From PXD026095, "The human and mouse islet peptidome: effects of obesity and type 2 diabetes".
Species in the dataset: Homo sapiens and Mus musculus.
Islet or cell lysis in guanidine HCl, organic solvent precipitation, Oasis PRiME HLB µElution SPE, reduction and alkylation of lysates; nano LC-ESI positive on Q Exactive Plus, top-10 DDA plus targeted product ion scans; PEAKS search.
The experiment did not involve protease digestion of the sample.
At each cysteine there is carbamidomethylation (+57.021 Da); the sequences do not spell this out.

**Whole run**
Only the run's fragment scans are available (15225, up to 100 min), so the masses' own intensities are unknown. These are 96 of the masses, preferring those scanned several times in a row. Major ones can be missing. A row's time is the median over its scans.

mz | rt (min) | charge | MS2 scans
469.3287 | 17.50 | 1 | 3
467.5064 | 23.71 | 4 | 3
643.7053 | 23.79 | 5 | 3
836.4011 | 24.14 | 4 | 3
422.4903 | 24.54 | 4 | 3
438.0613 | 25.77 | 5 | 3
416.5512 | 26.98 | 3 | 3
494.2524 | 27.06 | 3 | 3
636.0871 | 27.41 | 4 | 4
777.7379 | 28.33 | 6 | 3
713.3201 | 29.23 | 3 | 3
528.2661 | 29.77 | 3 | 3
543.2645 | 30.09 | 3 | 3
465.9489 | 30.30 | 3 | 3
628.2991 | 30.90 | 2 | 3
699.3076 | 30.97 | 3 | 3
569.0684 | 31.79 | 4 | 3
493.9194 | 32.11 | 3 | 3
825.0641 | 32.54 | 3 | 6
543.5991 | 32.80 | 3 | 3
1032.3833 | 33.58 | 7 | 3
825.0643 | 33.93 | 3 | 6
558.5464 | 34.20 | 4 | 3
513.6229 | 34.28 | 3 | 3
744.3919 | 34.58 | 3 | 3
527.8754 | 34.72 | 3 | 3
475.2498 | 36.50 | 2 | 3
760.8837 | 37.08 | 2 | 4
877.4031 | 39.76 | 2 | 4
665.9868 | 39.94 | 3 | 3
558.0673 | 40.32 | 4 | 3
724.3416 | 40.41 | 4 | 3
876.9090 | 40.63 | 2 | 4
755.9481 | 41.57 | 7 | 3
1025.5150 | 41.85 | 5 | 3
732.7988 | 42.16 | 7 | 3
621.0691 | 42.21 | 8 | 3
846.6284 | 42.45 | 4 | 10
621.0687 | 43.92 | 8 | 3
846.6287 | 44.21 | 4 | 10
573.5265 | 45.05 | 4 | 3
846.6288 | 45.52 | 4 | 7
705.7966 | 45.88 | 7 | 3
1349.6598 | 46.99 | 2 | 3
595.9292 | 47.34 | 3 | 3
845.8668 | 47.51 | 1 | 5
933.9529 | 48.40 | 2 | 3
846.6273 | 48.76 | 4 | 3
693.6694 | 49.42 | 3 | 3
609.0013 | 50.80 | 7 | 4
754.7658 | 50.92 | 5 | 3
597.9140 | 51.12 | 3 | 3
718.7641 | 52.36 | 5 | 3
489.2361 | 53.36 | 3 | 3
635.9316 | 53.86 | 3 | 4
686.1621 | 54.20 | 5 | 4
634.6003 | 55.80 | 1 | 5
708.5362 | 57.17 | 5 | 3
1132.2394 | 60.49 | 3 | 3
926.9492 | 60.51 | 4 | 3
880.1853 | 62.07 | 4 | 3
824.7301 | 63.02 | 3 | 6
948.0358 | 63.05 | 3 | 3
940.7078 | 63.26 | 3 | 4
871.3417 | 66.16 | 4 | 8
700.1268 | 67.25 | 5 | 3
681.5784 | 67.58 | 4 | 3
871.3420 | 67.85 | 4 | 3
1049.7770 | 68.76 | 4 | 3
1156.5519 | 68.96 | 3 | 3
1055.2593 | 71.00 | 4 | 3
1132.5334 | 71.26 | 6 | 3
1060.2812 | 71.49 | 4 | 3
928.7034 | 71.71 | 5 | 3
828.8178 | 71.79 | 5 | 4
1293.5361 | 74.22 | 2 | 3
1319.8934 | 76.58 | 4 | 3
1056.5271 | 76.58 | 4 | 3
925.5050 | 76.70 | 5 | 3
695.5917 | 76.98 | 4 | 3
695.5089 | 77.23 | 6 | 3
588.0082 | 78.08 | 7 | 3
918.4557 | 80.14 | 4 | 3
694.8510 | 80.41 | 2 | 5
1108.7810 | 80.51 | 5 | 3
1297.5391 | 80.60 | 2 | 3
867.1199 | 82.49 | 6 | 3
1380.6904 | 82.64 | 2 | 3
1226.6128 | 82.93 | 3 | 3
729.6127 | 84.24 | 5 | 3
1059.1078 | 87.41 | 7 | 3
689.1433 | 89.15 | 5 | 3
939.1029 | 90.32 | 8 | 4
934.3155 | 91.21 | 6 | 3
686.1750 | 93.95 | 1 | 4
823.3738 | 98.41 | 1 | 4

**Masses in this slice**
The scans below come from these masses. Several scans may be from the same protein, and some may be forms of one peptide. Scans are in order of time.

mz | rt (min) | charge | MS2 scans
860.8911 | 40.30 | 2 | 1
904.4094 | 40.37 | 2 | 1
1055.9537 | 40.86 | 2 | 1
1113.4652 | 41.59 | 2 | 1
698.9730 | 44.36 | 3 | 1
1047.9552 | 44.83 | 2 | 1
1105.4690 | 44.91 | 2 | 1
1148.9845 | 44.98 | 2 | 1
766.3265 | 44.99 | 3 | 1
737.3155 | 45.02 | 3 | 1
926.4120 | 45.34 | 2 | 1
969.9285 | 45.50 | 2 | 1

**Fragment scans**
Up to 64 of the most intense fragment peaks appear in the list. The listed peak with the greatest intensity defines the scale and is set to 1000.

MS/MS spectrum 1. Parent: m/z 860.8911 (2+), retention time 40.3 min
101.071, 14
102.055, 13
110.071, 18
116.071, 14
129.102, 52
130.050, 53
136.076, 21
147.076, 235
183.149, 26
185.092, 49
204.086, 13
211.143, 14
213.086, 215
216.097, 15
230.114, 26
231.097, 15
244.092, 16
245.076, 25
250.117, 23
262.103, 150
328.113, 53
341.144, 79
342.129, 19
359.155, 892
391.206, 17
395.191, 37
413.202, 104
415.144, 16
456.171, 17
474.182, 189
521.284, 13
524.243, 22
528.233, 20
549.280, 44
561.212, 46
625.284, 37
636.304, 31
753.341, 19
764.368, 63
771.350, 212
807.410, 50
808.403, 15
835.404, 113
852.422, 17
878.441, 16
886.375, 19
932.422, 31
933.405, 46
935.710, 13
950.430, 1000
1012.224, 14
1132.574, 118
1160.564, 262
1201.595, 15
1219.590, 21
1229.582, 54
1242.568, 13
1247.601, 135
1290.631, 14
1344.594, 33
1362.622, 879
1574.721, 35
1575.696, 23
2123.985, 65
Fragment ions: 950.43 is b9 | 359.16 is y3 | 1362.62 is b13 | 1160.56 is b11 | 147.08 is y1 | 213.09 is internal-DP | 771.35 is y7 | 474.18 is y4 | 262.10 is y2 | 1247.60 is b12 | 1132.57 is a11 | 835.40 is b8 | 413.20 is internal-DPLS | 341.14 is y3-H2O | 764.37 is b7 | 1229.58 is b12-H2O | 328.11 is internal-DPD | 130.05 is y1-NH3 | 807.41 is a8 | 185.09 is internal-DP-CO | 561.21 is y5 | 933.41 is b9-NH3 | 549.28 is b5 | 625.28 is internal-PLSDPD | 636.30 is b6 | 932.42 is b9-H2O | 183.15 is internal-PL-CO | 245.08 is y2-NH3 | 524.24 is b10^2+ | 886.38 is y8 | 753.34 is y7-H2O | 342.13 is y3-NH3 | 391.21 is b3 | 456.17 is y4-H2O | 244.09 is y2-H2O | 415.14 is internal-SDPD | 216.10 is internal-SQ | 211.14 is internal-PL | 101.07 is Imm-Q | 521.28 is a5
Best match: RSFSASQADPLSDPDQ
Assignment confidence: 0.99
Source protein: Pro-glucagon (GCG, P01275, Homo sapiens)

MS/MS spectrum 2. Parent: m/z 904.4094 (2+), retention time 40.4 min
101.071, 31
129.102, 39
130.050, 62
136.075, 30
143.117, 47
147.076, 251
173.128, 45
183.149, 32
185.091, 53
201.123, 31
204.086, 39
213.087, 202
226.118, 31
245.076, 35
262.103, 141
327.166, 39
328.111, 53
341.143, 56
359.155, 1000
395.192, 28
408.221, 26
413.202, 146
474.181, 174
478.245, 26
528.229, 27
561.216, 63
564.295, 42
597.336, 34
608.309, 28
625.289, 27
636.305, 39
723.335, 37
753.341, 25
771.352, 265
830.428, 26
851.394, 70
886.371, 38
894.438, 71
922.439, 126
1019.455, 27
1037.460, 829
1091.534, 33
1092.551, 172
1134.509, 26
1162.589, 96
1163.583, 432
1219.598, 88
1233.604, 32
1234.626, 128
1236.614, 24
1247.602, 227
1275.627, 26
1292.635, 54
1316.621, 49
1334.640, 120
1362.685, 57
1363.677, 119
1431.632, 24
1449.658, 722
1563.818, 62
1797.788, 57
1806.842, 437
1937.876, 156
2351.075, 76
Compared with scan 1, this peptide measures about 87.04 Da heavier. Shared peaks include that scan's y1, y2, y3, y4, y5, y7 and y8. Shifted by that mass: that scan's b3 to 478.25 (b4 here), b5 to 636.31 (b6 here), b6 to 723.34 (b7 here), b7 to 851.39 (b8 here), b8 to 922.44 (b9 here).
Fragment ions: 359.16 is y3 | 1037.46 is b10 | 1449.66 is b14 | 771.35 is y7 | 147.08 is y1 | 1247.60 is b12 | 213.09 is internal-DP | 474.18 is y4 | 413.20 is internal-DPLS | 262.10 is y2 | 922.44 is b9 | 1334.64 is b13 | 1219.60 is a12 | 894.44 is a9 | 851.39 is b8 | 561.22 is y5 | 130.05 is y1-NH3 | 341.14 is y3-H2O | 328.11 is internal-DPD | 185.09 is internal-DP-CO | 1316.62 is b13-H2O | 173.13 is internal-LS-CO | 636.31 is b6 | 886.37 is y8 | 723.34 is b7 | 245.08 is y2-NH3 | 201.12 is internal-LS | 101.07 is Imm-Q | 1019.46 is b10-H2O | 1134.51 is b11 | 478.25 is b4 | 753.34 is y7-H2O | 1431.63 is b14-H2O
Best match: SRSFSASQADPLSDPDQ
Assignment confidence: 0.99
Source protein: Pro-glucagon (GCG, P01275, Homo sapiens)

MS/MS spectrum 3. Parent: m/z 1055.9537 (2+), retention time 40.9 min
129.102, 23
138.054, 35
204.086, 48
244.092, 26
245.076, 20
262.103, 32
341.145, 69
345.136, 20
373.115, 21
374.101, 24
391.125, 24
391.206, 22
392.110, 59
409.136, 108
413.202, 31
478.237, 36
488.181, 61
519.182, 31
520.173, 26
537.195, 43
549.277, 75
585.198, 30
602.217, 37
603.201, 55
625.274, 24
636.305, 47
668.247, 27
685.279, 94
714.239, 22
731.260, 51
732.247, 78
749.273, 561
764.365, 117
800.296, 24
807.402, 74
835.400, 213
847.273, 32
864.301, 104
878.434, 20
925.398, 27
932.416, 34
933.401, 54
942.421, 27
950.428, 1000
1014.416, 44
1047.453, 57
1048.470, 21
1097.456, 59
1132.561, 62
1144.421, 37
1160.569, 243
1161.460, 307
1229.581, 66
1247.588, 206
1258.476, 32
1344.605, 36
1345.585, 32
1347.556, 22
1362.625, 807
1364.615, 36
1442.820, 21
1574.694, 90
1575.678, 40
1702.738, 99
Against scan 1, this peptide measures about 390.13 Da heavier. The peaks in common include that scan's b5, b6, b7, b8, b9, b11, b12 and b13. Shifted by that mass: scan 1's y1 to 537.20 (y4 here), y3 to 749.27 (y6 here), y4 to 864.30 (y7 here), y7 to 1161.46 (y10 here).
Fragment ions: 950.43 is b9 | 1362.63 is b13 | 749.27 is y6 | 1161.46 is y10 | 1160.57 is b11 | 835.40 is b8 | 1247.59 is b12 | 764.37 is b7 | 409.14 is y3 | 864.30 is y7 | 1702.74 is b16 | 685.28 is y6-CH4SO | 1574.69 is b15 | 732.25 is y6-NH3 | 549.28 is b5 | 807.40 is a8 | 341.15 is internal-PDQ | 1229.58 is b12-H2O | 1132.56 is a11 | 488.18 is internal-PDQM[+15.9949] | 392.11 is y3-NH3 | 933.40 is b9-NH3 | 731.26 is y6-H2O | 636.31 is b6 | 537.20 is y4 | 602.22 is internal-PDQM[+15.9949]N | 1344.61 is b13-H2O | 478.24 is b4 | 932.42 is b9-H2O | 847.27 is y7-NH3 | 262.10 is y2 | 1258.48 is y11-H2O | 1345.59 is b13-NH3 | 519.18 is y4-H2O | 413.20 is internal-DPLS | 925.40 is b17^2+ | 520.17 is y4-NH3 | 244.09 is y2-H2O | 800.30 is y7-CH4SO | 391.13 is y3-H2O | 391.21 is b3 | 245.08 is y2-NH3 | 345.14 is y3-CH4SO
Best match: RSFSASQADPLSDPDQM[+15.9949]NE
Assignment confidence: 0.99
Source protein: Pro-glucagon (GCG, P01275, Homo sapiens)

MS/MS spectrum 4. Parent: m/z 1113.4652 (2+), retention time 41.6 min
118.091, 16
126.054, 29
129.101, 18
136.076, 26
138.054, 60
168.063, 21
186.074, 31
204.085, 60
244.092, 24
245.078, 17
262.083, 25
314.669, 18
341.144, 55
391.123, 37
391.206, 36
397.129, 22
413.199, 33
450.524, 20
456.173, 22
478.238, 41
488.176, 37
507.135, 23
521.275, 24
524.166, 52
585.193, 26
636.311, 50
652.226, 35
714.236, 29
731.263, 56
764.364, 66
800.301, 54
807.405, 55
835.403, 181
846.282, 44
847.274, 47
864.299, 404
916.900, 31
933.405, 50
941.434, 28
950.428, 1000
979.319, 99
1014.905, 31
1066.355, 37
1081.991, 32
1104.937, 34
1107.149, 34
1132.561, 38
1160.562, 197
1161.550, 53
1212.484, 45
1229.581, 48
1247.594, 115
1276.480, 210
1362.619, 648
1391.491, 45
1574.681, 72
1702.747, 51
Against scan 3, the neutral mass is about 115.02 Da heavier. Recurring here: that scan's b6, b7, b8, b9, b11, b12, b13 and b16. Shifted by that mass: scan 3's y3 to 524.17 (y4 here), y4 to 652.23 (y5 here), y6 to 864.30 (y7 here), y7 to 979.32 (y8 here), y10 to 1276.48 (y11 here).
Fragment ions: 950.43 is b9 | 1362.62 is b13 | 864.30 is y7 | 1276.48 is y11 | 1160.56 is b11 | 835.40 is b8 | 1247.59 is b12 | 979.32 is y8 | 764.36 is b7 | 731.26 is internal-PDQM[+15.9949]NE | 807.41 is a8 | 341.14 is internal-PDQ | 800.30 is y7-CH4SO | 524.17 is y4 | 1702.75 is b16 | 636.31 is b6 | 933.41 is b9-NH3 | 1229.58 is b12-H2O | 847.27 is y7-NH3 | 846.28 is y7-H2O | 478.24 is b4 | 1132.56 is a11 | 391.12 is internal-DQM[+15.9949] | 1066.36 is y9 | 488.18 is internal-PDQM[+15.9949] | 391.21 is b3 | 652.23 is y5 | 1104.94 is prec-NH3^2+ | 413.20 is internal-DPLS | 262.08 is internal-M[+15.9949]N | 244.09 is internal-DQ | 507.14 is y4-NH3 | 456.17 is internal-DPDQ | 245.08 is y2-H2O
Best match: RSFSASQADPLSDPDQM[+15.9949]NED
Assignment confidence: 0.99
Source protein: Pro-glucagon (GCG, P01275, Homo sapiens)

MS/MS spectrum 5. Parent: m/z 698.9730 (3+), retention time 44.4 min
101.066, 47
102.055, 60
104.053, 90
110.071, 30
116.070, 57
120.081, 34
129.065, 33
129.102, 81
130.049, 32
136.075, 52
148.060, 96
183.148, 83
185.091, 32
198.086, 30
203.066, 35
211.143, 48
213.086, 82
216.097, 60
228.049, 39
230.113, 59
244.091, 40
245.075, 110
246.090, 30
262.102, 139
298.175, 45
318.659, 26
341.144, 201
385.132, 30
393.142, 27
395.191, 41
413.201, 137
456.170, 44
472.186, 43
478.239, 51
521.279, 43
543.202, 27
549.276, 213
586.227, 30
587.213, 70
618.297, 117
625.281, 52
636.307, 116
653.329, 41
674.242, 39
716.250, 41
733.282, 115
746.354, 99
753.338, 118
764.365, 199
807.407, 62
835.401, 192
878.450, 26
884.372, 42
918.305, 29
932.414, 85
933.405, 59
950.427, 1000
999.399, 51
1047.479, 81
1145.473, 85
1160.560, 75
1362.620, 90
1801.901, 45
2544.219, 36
Compared with scan 3, the neutral mass is about 16.00 Da lighter. The peaks in common include scan 3's b5, b6, b7, b8, b9, b11, b13 and y2. Moved by the same mass: scan 3's y3 to 393.14, y6 to 733.28, y10 to 1145.47.
Fragment ions: 950.43 is b9 | 549.28 is b5 | 341.14 is internal-PDQ | 764.37 is b7 | 835.40 is b8 | 262.10 is y2 | 413.20 is internal-DPLS | 618.30 is b6-H2O | 636.31 is b6 | 733.28 is y6 | 245.08 is y2-NH3 | 746.35 is b7-H2O | 148.06 is y1 | 104.05 is Imm-M | 1362.62 is b13 | 1145.47 is y10 | 932.41 is b9-H2O | 183.15 is internal-PL-CO | 213.09 is internal-DP | 1047.48 is b10 | 1160.56 is b11 | 807.41 is a8 | 102.06 is Imm-E | 216.10 is internal-SQ | 933.41 is b9-NH3 | 625.28 is internal-PLSDPD | 478.24 is b4 | 211.14 is internal-PL | 298.18 is internal-PLS | 456.17 is internal-DPDQ | 472.19 is internal-PDQM | 521.28 is a5 | 716.25 is y6-NH3 | 244.09 is y2-H2O | 203.07 is internal-SD | 120.08 is Imm-F | 130.05 is y1-H2O | 185.09 is internal-DP-CO | 586.23 is internal-PDQMN | 198.09 is internal-SQ-H2O | 246.09 is internal-MN | 918.31 is y8-NH3 | 393.14 is y3 | 318.66 is b6^2+
Best match: RSFSASQADPLSDPDQMNE
Assignment confidence: 0.99
Source protein: Pro-glucagon (GCG, P01275, Homo sapiens)

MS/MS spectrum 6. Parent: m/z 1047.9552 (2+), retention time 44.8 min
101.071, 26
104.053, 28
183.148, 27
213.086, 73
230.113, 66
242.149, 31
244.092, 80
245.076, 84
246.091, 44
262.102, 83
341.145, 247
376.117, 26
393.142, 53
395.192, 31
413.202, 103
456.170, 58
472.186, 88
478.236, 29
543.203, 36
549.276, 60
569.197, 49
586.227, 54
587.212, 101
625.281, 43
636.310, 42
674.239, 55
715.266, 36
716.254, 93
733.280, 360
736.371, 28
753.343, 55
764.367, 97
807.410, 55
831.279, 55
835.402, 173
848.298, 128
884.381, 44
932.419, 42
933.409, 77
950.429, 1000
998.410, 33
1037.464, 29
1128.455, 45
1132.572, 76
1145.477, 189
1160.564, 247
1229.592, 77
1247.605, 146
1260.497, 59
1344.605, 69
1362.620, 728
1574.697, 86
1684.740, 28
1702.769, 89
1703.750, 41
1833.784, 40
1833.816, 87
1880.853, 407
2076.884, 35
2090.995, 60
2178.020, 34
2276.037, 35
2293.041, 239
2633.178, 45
The same neutral mass as scan 5, at another charge and at about the same time. Shared peaks include that scan's b8, b9, b11, b13, y2, y3, y6 and y10.
Fragment ions: 950.43 is b9 | 1362.62 is b13 | 733.28 is y6 | 1160.56 is b11 | 341.15 is internal-PDQ | 1145.48 is y10 | 835.40 is b8 | 1247.61 is b12 | 848.30 is y7 | 413.20 is internal-DPLS | 764.37 is b7 | 716.25 is y6-NH3 | 1702.77 is b16 | 472.19 is internal-PDQM | 1833.82 is b17 | 1574.70 is b15 | 245.08 is y2-NH3 | 262.10 is y2 | 244.09 is y2-H2O | 933.41 is b9-NH3 | 1229.59 is b12-H2O | 1132.57 is a11 | 213.09 is internal-DP | 1344.61 is b13-H2O | 549.28 is b5 | 1260.50 is y11 | 456.17 is internal-DPDQ | 831.28 is y7-NH3 | 807.41 is a8 | 586.23 is internal-PDQMN | 393.14 is y3 | 1128.46 is y10-NH3 | 246.09 is internal-MN | 625.28 is internal-PLSDPD | 932.42 is b9-H2O | 636.31 is b6 | 715.27 is y6-H2O | 478.24 is b4 | 104.05 is Imm-M | 1684.74 is b16-H2O | 736.37 is a7 | 101.07 is Imm-Q | 376.12 is y3-NH3
Best match: RSFSASQADPLSDPDQMNE
Assignment confidence: 0.99
Source protein: Pro-glucagon (GCG, P01275, Homo sapiens)

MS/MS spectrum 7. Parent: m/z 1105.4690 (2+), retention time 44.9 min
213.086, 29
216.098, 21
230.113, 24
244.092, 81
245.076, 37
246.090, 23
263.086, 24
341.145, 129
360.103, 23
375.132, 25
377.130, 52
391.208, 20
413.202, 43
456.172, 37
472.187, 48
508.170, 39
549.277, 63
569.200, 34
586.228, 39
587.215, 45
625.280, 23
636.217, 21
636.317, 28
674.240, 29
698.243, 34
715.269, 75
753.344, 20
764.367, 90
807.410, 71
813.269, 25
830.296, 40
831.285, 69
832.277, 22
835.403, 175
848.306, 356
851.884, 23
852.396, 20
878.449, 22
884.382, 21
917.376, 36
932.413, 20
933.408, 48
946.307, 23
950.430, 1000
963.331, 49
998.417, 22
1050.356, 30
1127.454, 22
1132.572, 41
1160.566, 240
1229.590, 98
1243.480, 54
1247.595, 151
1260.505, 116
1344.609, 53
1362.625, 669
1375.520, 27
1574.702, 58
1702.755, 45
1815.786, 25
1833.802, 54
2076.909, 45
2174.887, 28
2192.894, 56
Against scan 4, this peptide measures about 15.99 Da lighter. Shared peaks include scan 4's b3, b7, b8, b9, b11, b12, b13 and b16. Shifted by that mass: that scan's y4 to 508.17, y7 to 848.31, y8 to 963.33, y9 to 1050.36, y11 to 1260.51.
Fragment ions: 950.43 is b9 | 1362.63 is b13 | 848.31 is y7 | 1160.57 is b11 | 835.40 is b8 | 1247.60 is b12 | 341.15 is internal-PDQ | 1260.51 is y11 | 1229.59 is b12-H2O | 764.37 is b7 | 244.09 is internal-DQ | 715.27 is internal-PDQMNE | 807.41 is a8 | 831.29 is y7-NH3 | 549.28 is b5 | 1574.70 is b15 | 1243.48 is y11-NH3 | 1833.80 is b17 | 1344.61 is b13-H2O | 377.13 is y3 | 963.33 is y8 | 933.41 is b9-NH3 | 472.19 is internal-PDQM | 1702.76 is b16 | 413.20 is internal-DPLS | 1132.57 is a11 | 830.30 is y7-H2O | 586.23 is internal-PDQMN | 508.17 is y4 | 456.17 is internal-DPDQ | 245.08 is y2-H2O | 1050.36 is y9 | 213.09 is internal-DP | 1375.52 is y12 | 1815.79 is b17-H2O | 375.13 is internal-DQM | 263.09 is y2 | 625.28 is internal-PLSDPD | 851.88 is b16^2+ | 946.31 is y8-NH3 | 360.10 is y3-NH3 | 246.09 is internal-MN | 216.10 is internal-SQ | 391.21 is b3 | 932.41 is b9-H2O
Best match: RSFSASQADPLSDPDQMNED
Assignment confidence: 0.99
Source protein: Pro-glucagon (GCG, P01275, Homo sapiens)

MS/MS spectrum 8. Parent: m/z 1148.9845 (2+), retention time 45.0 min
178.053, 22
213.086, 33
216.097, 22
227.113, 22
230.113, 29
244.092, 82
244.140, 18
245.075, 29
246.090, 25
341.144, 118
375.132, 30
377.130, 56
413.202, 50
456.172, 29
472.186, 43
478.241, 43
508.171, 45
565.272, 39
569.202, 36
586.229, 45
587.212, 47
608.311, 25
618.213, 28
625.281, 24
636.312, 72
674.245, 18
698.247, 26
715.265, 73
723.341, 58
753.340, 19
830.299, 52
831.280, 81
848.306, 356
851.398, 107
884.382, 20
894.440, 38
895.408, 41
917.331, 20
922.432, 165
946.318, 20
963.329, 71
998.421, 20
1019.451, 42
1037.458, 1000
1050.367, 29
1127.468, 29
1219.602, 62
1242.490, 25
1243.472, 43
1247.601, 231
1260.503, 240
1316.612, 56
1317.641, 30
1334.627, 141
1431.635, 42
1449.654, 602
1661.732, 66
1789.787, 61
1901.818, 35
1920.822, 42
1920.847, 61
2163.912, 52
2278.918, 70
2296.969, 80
Against scan 7, this peptide measures about 87.03 Da heavier. Shared peaks include that scan's y3, y4, y7, y8, y9 and y11. Shifted by that mass: scan 7's b3 to 478.24 (b4 here), b5 to 636.31 (b6 here), b7 to 851.40 (b8 here), b8 to 922.43 (b9 here), b9 to 1037.46 (b10 here).
Fragment ions: 1037.46 is b10 | 1449.65 is b14 | 848.31 is y7 | 1260.50 is y11 | 1247.60 is b12 | 922.43 is b9 | 1334.63 is b13 | 341.14 is internal-PDQ | 851.40 is b8 | 244.09 is internal-DQ | 831.28 is y7-NH3 | 2296.97 is prec | 715.27 is internal-PDQMNE | 636.31 is b6 | 963.33 is y8 | 1661.73 is b16 | 1219.60 is a12 | 1920.85 is b18 | 1789.79 is b17 | 723.34 is b7 | 1316.61 is b13-H2O | 377.13 is y3 | 2163.91 is b20 | 830.30 is y7-H2O | 413.20 is internal-DPLS | 586.23 is internal-PDQMN | 508.17 is y4 | 1243.47 is y11-NH3 | 478.24 is b4 | 472.19 is internal-PDQM | 1431.64 is b14-H2O | 1019.45 is b10-H2O | 895.41 is b17^2+ | 565.27 is b5 | 894.44 is a9 | 213.09 is internal-DP | 375.13 is internal-DQM | 245.08 is y2-H2O | 456.17 is internal-DPDQ | 1050.37 is y9 | 618.21 is y5-H2O | 246.09 is internal-MN | 608.31 is a6 | 1242.49 is y11-H2O | 625.28 is internal-PLSDPD | 216.10 is internal-SQ | 227.11 is b2-NH3 | 946.32 is y8-NH3 | 244.14 is b2
Best match: SRSFSASQADPLSDPDQMNED
Assignment confidence: 0.99
Source protein: Pro-glucagon (GCG, P01275, Homo sapiens)

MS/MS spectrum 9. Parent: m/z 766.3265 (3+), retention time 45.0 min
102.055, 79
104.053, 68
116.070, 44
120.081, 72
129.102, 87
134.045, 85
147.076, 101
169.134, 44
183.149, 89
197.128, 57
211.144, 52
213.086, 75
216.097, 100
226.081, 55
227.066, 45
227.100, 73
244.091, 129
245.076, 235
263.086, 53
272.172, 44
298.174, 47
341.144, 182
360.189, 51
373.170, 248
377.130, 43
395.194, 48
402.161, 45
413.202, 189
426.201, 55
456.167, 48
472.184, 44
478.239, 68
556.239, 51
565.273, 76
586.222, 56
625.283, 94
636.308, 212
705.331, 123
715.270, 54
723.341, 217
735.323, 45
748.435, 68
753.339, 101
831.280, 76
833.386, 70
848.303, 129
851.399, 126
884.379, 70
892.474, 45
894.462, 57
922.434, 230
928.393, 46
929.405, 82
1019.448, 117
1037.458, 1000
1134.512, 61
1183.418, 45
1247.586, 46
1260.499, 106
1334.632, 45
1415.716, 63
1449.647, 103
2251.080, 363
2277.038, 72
Same neutral mass as scan 8, in a different charge state and at about the same time. The peaks in common include scan 8's b9, b10, b12, b13, b14, y3, y7 and y11.
Fragment ions: 1037.46 is b10 | 245.08 is y2-H2O | 922.43 is b9 | 723.34 is b7 | 636.31 is b6 | 413.20 is internal-DPLS | 341.14 is internal-PDQ | 848.30 is y7 | 244.09 is internal-DQ | 851.40 is b8 | 705.33 is b7-H2O | 1019.45 is b10-H2O | 1260.50 is y11 | 1449.65 is b14 | 216.10 is internal-SQ | 625.28 is internal-PLSDPD | 183.15 is internal-PL-CO | 134.05 is y1 | 102.06 is Imm-E | 565.27 is b5 | 831.28 is y7-NH3 | 213.09 is internal-DP | 120.08 is Imm-F | 833.39 is b8-H2O | 104.05 is Imm-M | 478.24 is b4 | 1134.51 is b11 | 586.22 is internal-PDQMN | 426.20 is b8^2+ | 715.27 is internal-PDQMNE | 263.09 is y2 | 211.14 is internal-PL | 456.17 is internal-DPDQ | 298.17 is internal-PLS | 1247.59 is b12 | 402.16 is internal-SQAD | 1334.63 is b13 | 472.18 is internal-PDQM | 377.13 is y3
Best match: SRSFSASQADPLSDPDQMNED
Assignment confidence: 0.99
Source protein: Pro-glucagon (GCG, P01275, Homo sapiens)

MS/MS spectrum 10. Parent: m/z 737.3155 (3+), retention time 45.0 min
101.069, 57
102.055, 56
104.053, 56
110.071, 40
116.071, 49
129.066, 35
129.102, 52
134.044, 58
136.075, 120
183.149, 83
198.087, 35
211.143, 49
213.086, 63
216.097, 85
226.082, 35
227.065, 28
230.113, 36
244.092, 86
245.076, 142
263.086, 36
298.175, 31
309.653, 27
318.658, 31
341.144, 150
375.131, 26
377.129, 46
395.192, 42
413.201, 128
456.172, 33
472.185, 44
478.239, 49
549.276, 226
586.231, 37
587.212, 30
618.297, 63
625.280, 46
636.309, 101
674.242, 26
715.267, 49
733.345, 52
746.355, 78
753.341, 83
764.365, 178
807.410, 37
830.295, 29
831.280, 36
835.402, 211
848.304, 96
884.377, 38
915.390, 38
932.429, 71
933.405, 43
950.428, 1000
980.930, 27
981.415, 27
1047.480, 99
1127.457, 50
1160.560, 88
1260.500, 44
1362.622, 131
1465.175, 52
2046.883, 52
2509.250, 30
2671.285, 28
Same neutral mass as scan 7, in a different charge state and at about the same time. The peaks in common include scan 7's b8, b9, b11, b13, y2, y3, y7 and y11.
Fragment ions: 950.43 is b9 | 549.28 is b5 | 835.40 is b8 | 764.37 is b7 | 341.14 is internal-PDQ | 245.08 is y2-H2O | 1362.62 is b13 | 413.20 is internal-DPLS | 636.31 is b6 | 1047.48 is b10 | 848.30 is y7 | 1160.56 is b11 | 244.09 is internal-DQ | 216.10 is internal-SQ | 183.15 is internal-PL-CO | 746.36 is b7-H2O | 618.30 is b6-H2O | 213.09 is internal-DP | 134.04 is y1 | 101.07 is Imm-Q | 104.05 is Imm-M | 102.06 is Imm-E | 715.27 is internal-PDQMNE | 478.24 is b4 | 211.14 is internal-PL | 377.13 is y3 | 625.28 is internal-PLSDPD | 472.19 is internal-PDQM | 1260.50 is y11 | 933.41 is b9-NH3 | 807.41 is a8 | 586.23 is internal-PDQMN | 831.28 is y7-NH3 | 263.09 is y2 | 198.09 is internal-SQ-H2O | 456.17 is internal-DPDQ | 318.66 is b6^2+ | 298.18 is internal-PLS | 830.30 is y7-H2O | 309.65 is b6-H2O^2+ | 375.13 is internal-DQM
Best match: RSFSASQADPLSDPDQMNED
Assignment confidence: 0.99
Source protein: Pro-glucagon (GCG, P01275, Homo sapiens)

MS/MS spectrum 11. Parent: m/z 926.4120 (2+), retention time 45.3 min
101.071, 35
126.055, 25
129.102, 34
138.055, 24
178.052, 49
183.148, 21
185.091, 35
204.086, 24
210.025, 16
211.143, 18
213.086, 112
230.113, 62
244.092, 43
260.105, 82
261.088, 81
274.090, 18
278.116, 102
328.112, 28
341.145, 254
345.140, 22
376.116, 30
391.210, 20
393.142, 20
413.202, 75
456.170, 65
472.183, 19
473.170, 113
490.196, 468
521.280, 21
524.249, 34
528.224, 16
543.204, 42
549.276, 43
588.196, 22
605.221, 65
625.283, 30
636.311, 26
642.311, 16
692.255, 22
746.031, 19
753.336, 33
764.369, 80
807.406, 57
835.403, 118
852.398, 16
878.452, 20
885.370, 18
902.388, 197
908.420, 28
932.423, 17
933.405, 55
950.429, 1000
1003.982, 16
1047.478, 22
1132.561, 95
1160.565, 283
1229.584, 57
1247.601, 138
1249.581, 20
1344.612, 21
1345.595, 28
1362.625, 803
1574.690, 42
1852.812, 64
Compared with scan 1, this peptide measures about 131.04 Da heavier. Shared peaks include that scan's b6, b7, b8, b9, b10^2+, b11, b12 and b13. Shifted by that mass: scan 1's y1 to 278.12 (y2 here), y2 to 393.14 (y3 here), y3 to 490.20 (y4 here), y4 to 605.22 (y5 here), y5 to 692.26 (y6 here).
Fragment ions: 950.43 is b9 | 1362.63 is b13 | 490.20 is y4 | 1160.57 is b11 | 341.15 is internal-PDQ | 902.39 is y8 | 1247.60 is b12 | 835.40 is b8 | 473.17 is y4-NH3 | 213.09 is internal-DP | 278.12 is y2 | 260.11 is y2-H2O | 261.09 is y2-NH3 | 764.37 is b7 | 413.20 is internal-DPLS | 605.22 is y5 | 456.17 is internal-DPDQ | 1229.58 is b12-H2O | 807.41 is a8 | 933.41 is b9-NH3 | 244.09 is internal-DQ | 549.28 is b5 | 1574.69 is b15 | 185.09 is internal-DP-CO | 101.07 is Imm-Q | 524.25 is b10^2+ | 376.12 is y3-NH3 | 625.28 is internal-PLSDPD | 1345.60 is b13-NH3 | 328.11 is internal-DPD | 636.31 is b6 | 1047.48 is b10 | 692.26 is y6 | 588.20 is y5-NH3 | 521.28 is a5 | 183.15 is internal-PL-CO | 1344.61 is b13-H2O | 393.14 is y3 | 391.21 is b3 | 472.18 is y4-H2O | 885.37 is y8-NH3 | 211.14 is internal-PL | 932.42 is b9-H2O
Best match: RSFSASQADPLSDPDQM
Assignment confidence: 0.99
Source protein: Pro-glucagon (GCG, P01275, Homo sapiens)

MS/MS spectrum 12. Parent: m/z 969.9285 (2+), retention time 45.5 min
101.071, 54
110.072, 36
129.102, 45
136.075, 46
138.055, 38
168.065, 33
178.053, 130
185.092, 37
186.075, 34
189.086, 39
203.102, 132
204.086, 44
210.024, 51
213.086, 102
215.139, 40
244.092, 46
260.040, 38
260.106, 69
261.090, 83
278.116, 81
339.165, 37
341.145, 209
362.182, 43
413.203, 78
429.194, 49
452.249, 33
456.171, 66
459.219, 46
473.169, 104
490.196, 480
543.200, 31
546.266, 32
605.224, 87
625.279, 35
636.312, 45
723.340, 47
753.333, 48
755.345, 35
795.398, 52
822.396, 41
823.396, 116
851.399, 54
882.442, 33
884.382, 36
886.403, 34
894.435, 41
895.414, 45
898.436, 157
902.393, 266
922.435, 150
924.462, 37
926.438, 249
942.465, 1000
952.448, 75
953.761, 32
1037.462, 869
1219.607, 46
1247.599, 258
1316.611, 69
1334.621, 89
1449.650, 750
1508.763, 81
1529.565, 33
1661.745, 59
Compared with scan 11, this peptide measures about 87.03 Da heavier. Shared peaks include that scan's y2, y4, y5 and y8. Shifted by that mass: scan 11's b5 to 636.31 (b6 here), b6 to 723.34 (b7 here), b7 to 851.40 (b8 here), b8 to 922.44 (b9 here), b9 to 1037.46 (b10 here).
Fragment ions: 1037.46 is b10 | 1449.65 is b14 | 490.20 is y4 | 902.39 is y8 | 1247.60 is b12 | 341.15 is internal-PDQ | 922.44 is b9 | 473.17 is y4-NH3 | 213.09 is internal-DP | 1334.62 is b13 | 605.22 is y5 | 261.09 is y2-NH3 | 278.12 is y2 | 413.20 is internal-DPLS | 260.11 is y2-H2O | 1316.61 is b13-H2O | 456.17 is internal-DPDQ | 1661.75 is b16 | 101.07 is Imm-Q | 851.40 is b8 | 723.34 is b7 | 1219.61 is a12 | 244.09 is internal-DQ | 636.31 is b6 | 894.44 is a9 | 185.09 is internal-DP-CO | 884.38 is y8-H2O | 625.28 is internal-PLSDPD | 886.40 is b17-H2O^2+
Best match: SRSFSASQADPLSDPDQM
Assignment confidence: 0.99
Source protein: Pro-glucagon (GCG, P01275, Homo sapiens)

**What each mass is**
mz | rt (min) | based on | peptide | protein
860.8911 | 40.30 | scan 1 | RSFSASQADPLSDPDQ | GCG
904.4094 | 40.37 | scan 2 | SRSFSASQADPLSDPDQ | GCG
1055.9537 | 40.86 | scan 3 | RSFSASQADPLSDPDQM[+15.9949]NE | GCG
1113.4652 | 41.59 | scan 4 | RSFSASQADPLSDPDQM[+15.9949]NED | GCG
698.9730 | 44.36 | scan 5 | RSFSASQADPLSDPDQMNE | GCG
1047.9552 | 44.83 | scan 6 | RSFSASQADPLSDPDQMNE | GCG
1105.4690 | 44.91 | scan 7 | RSFSASQADPLSDPDQMNED | GCG
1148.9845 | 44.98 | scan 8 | SRSFSASQADPLSDPDQMNED | GCG
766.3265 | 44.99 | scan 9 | SRSFSASQADPLSDPDQMNED | GCG
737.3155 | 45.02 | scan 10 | RSFSASQADPLSDPDQMNED | GCG
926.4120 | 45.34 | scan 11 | RSFSASQADPLSDPDQM | GCG
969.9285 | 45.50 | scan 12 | SRSFSASQADPLSDPDQM | GCG

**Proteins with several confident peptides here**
- Scans 1, 2, 3, 4, 5, 6, 7, 8, 9, 10, 11 and 12: 7 peptides of Pro-glucagon (GCG, P01275, Homo sapiens). These scans cover residues 30-50 of its 180 residues.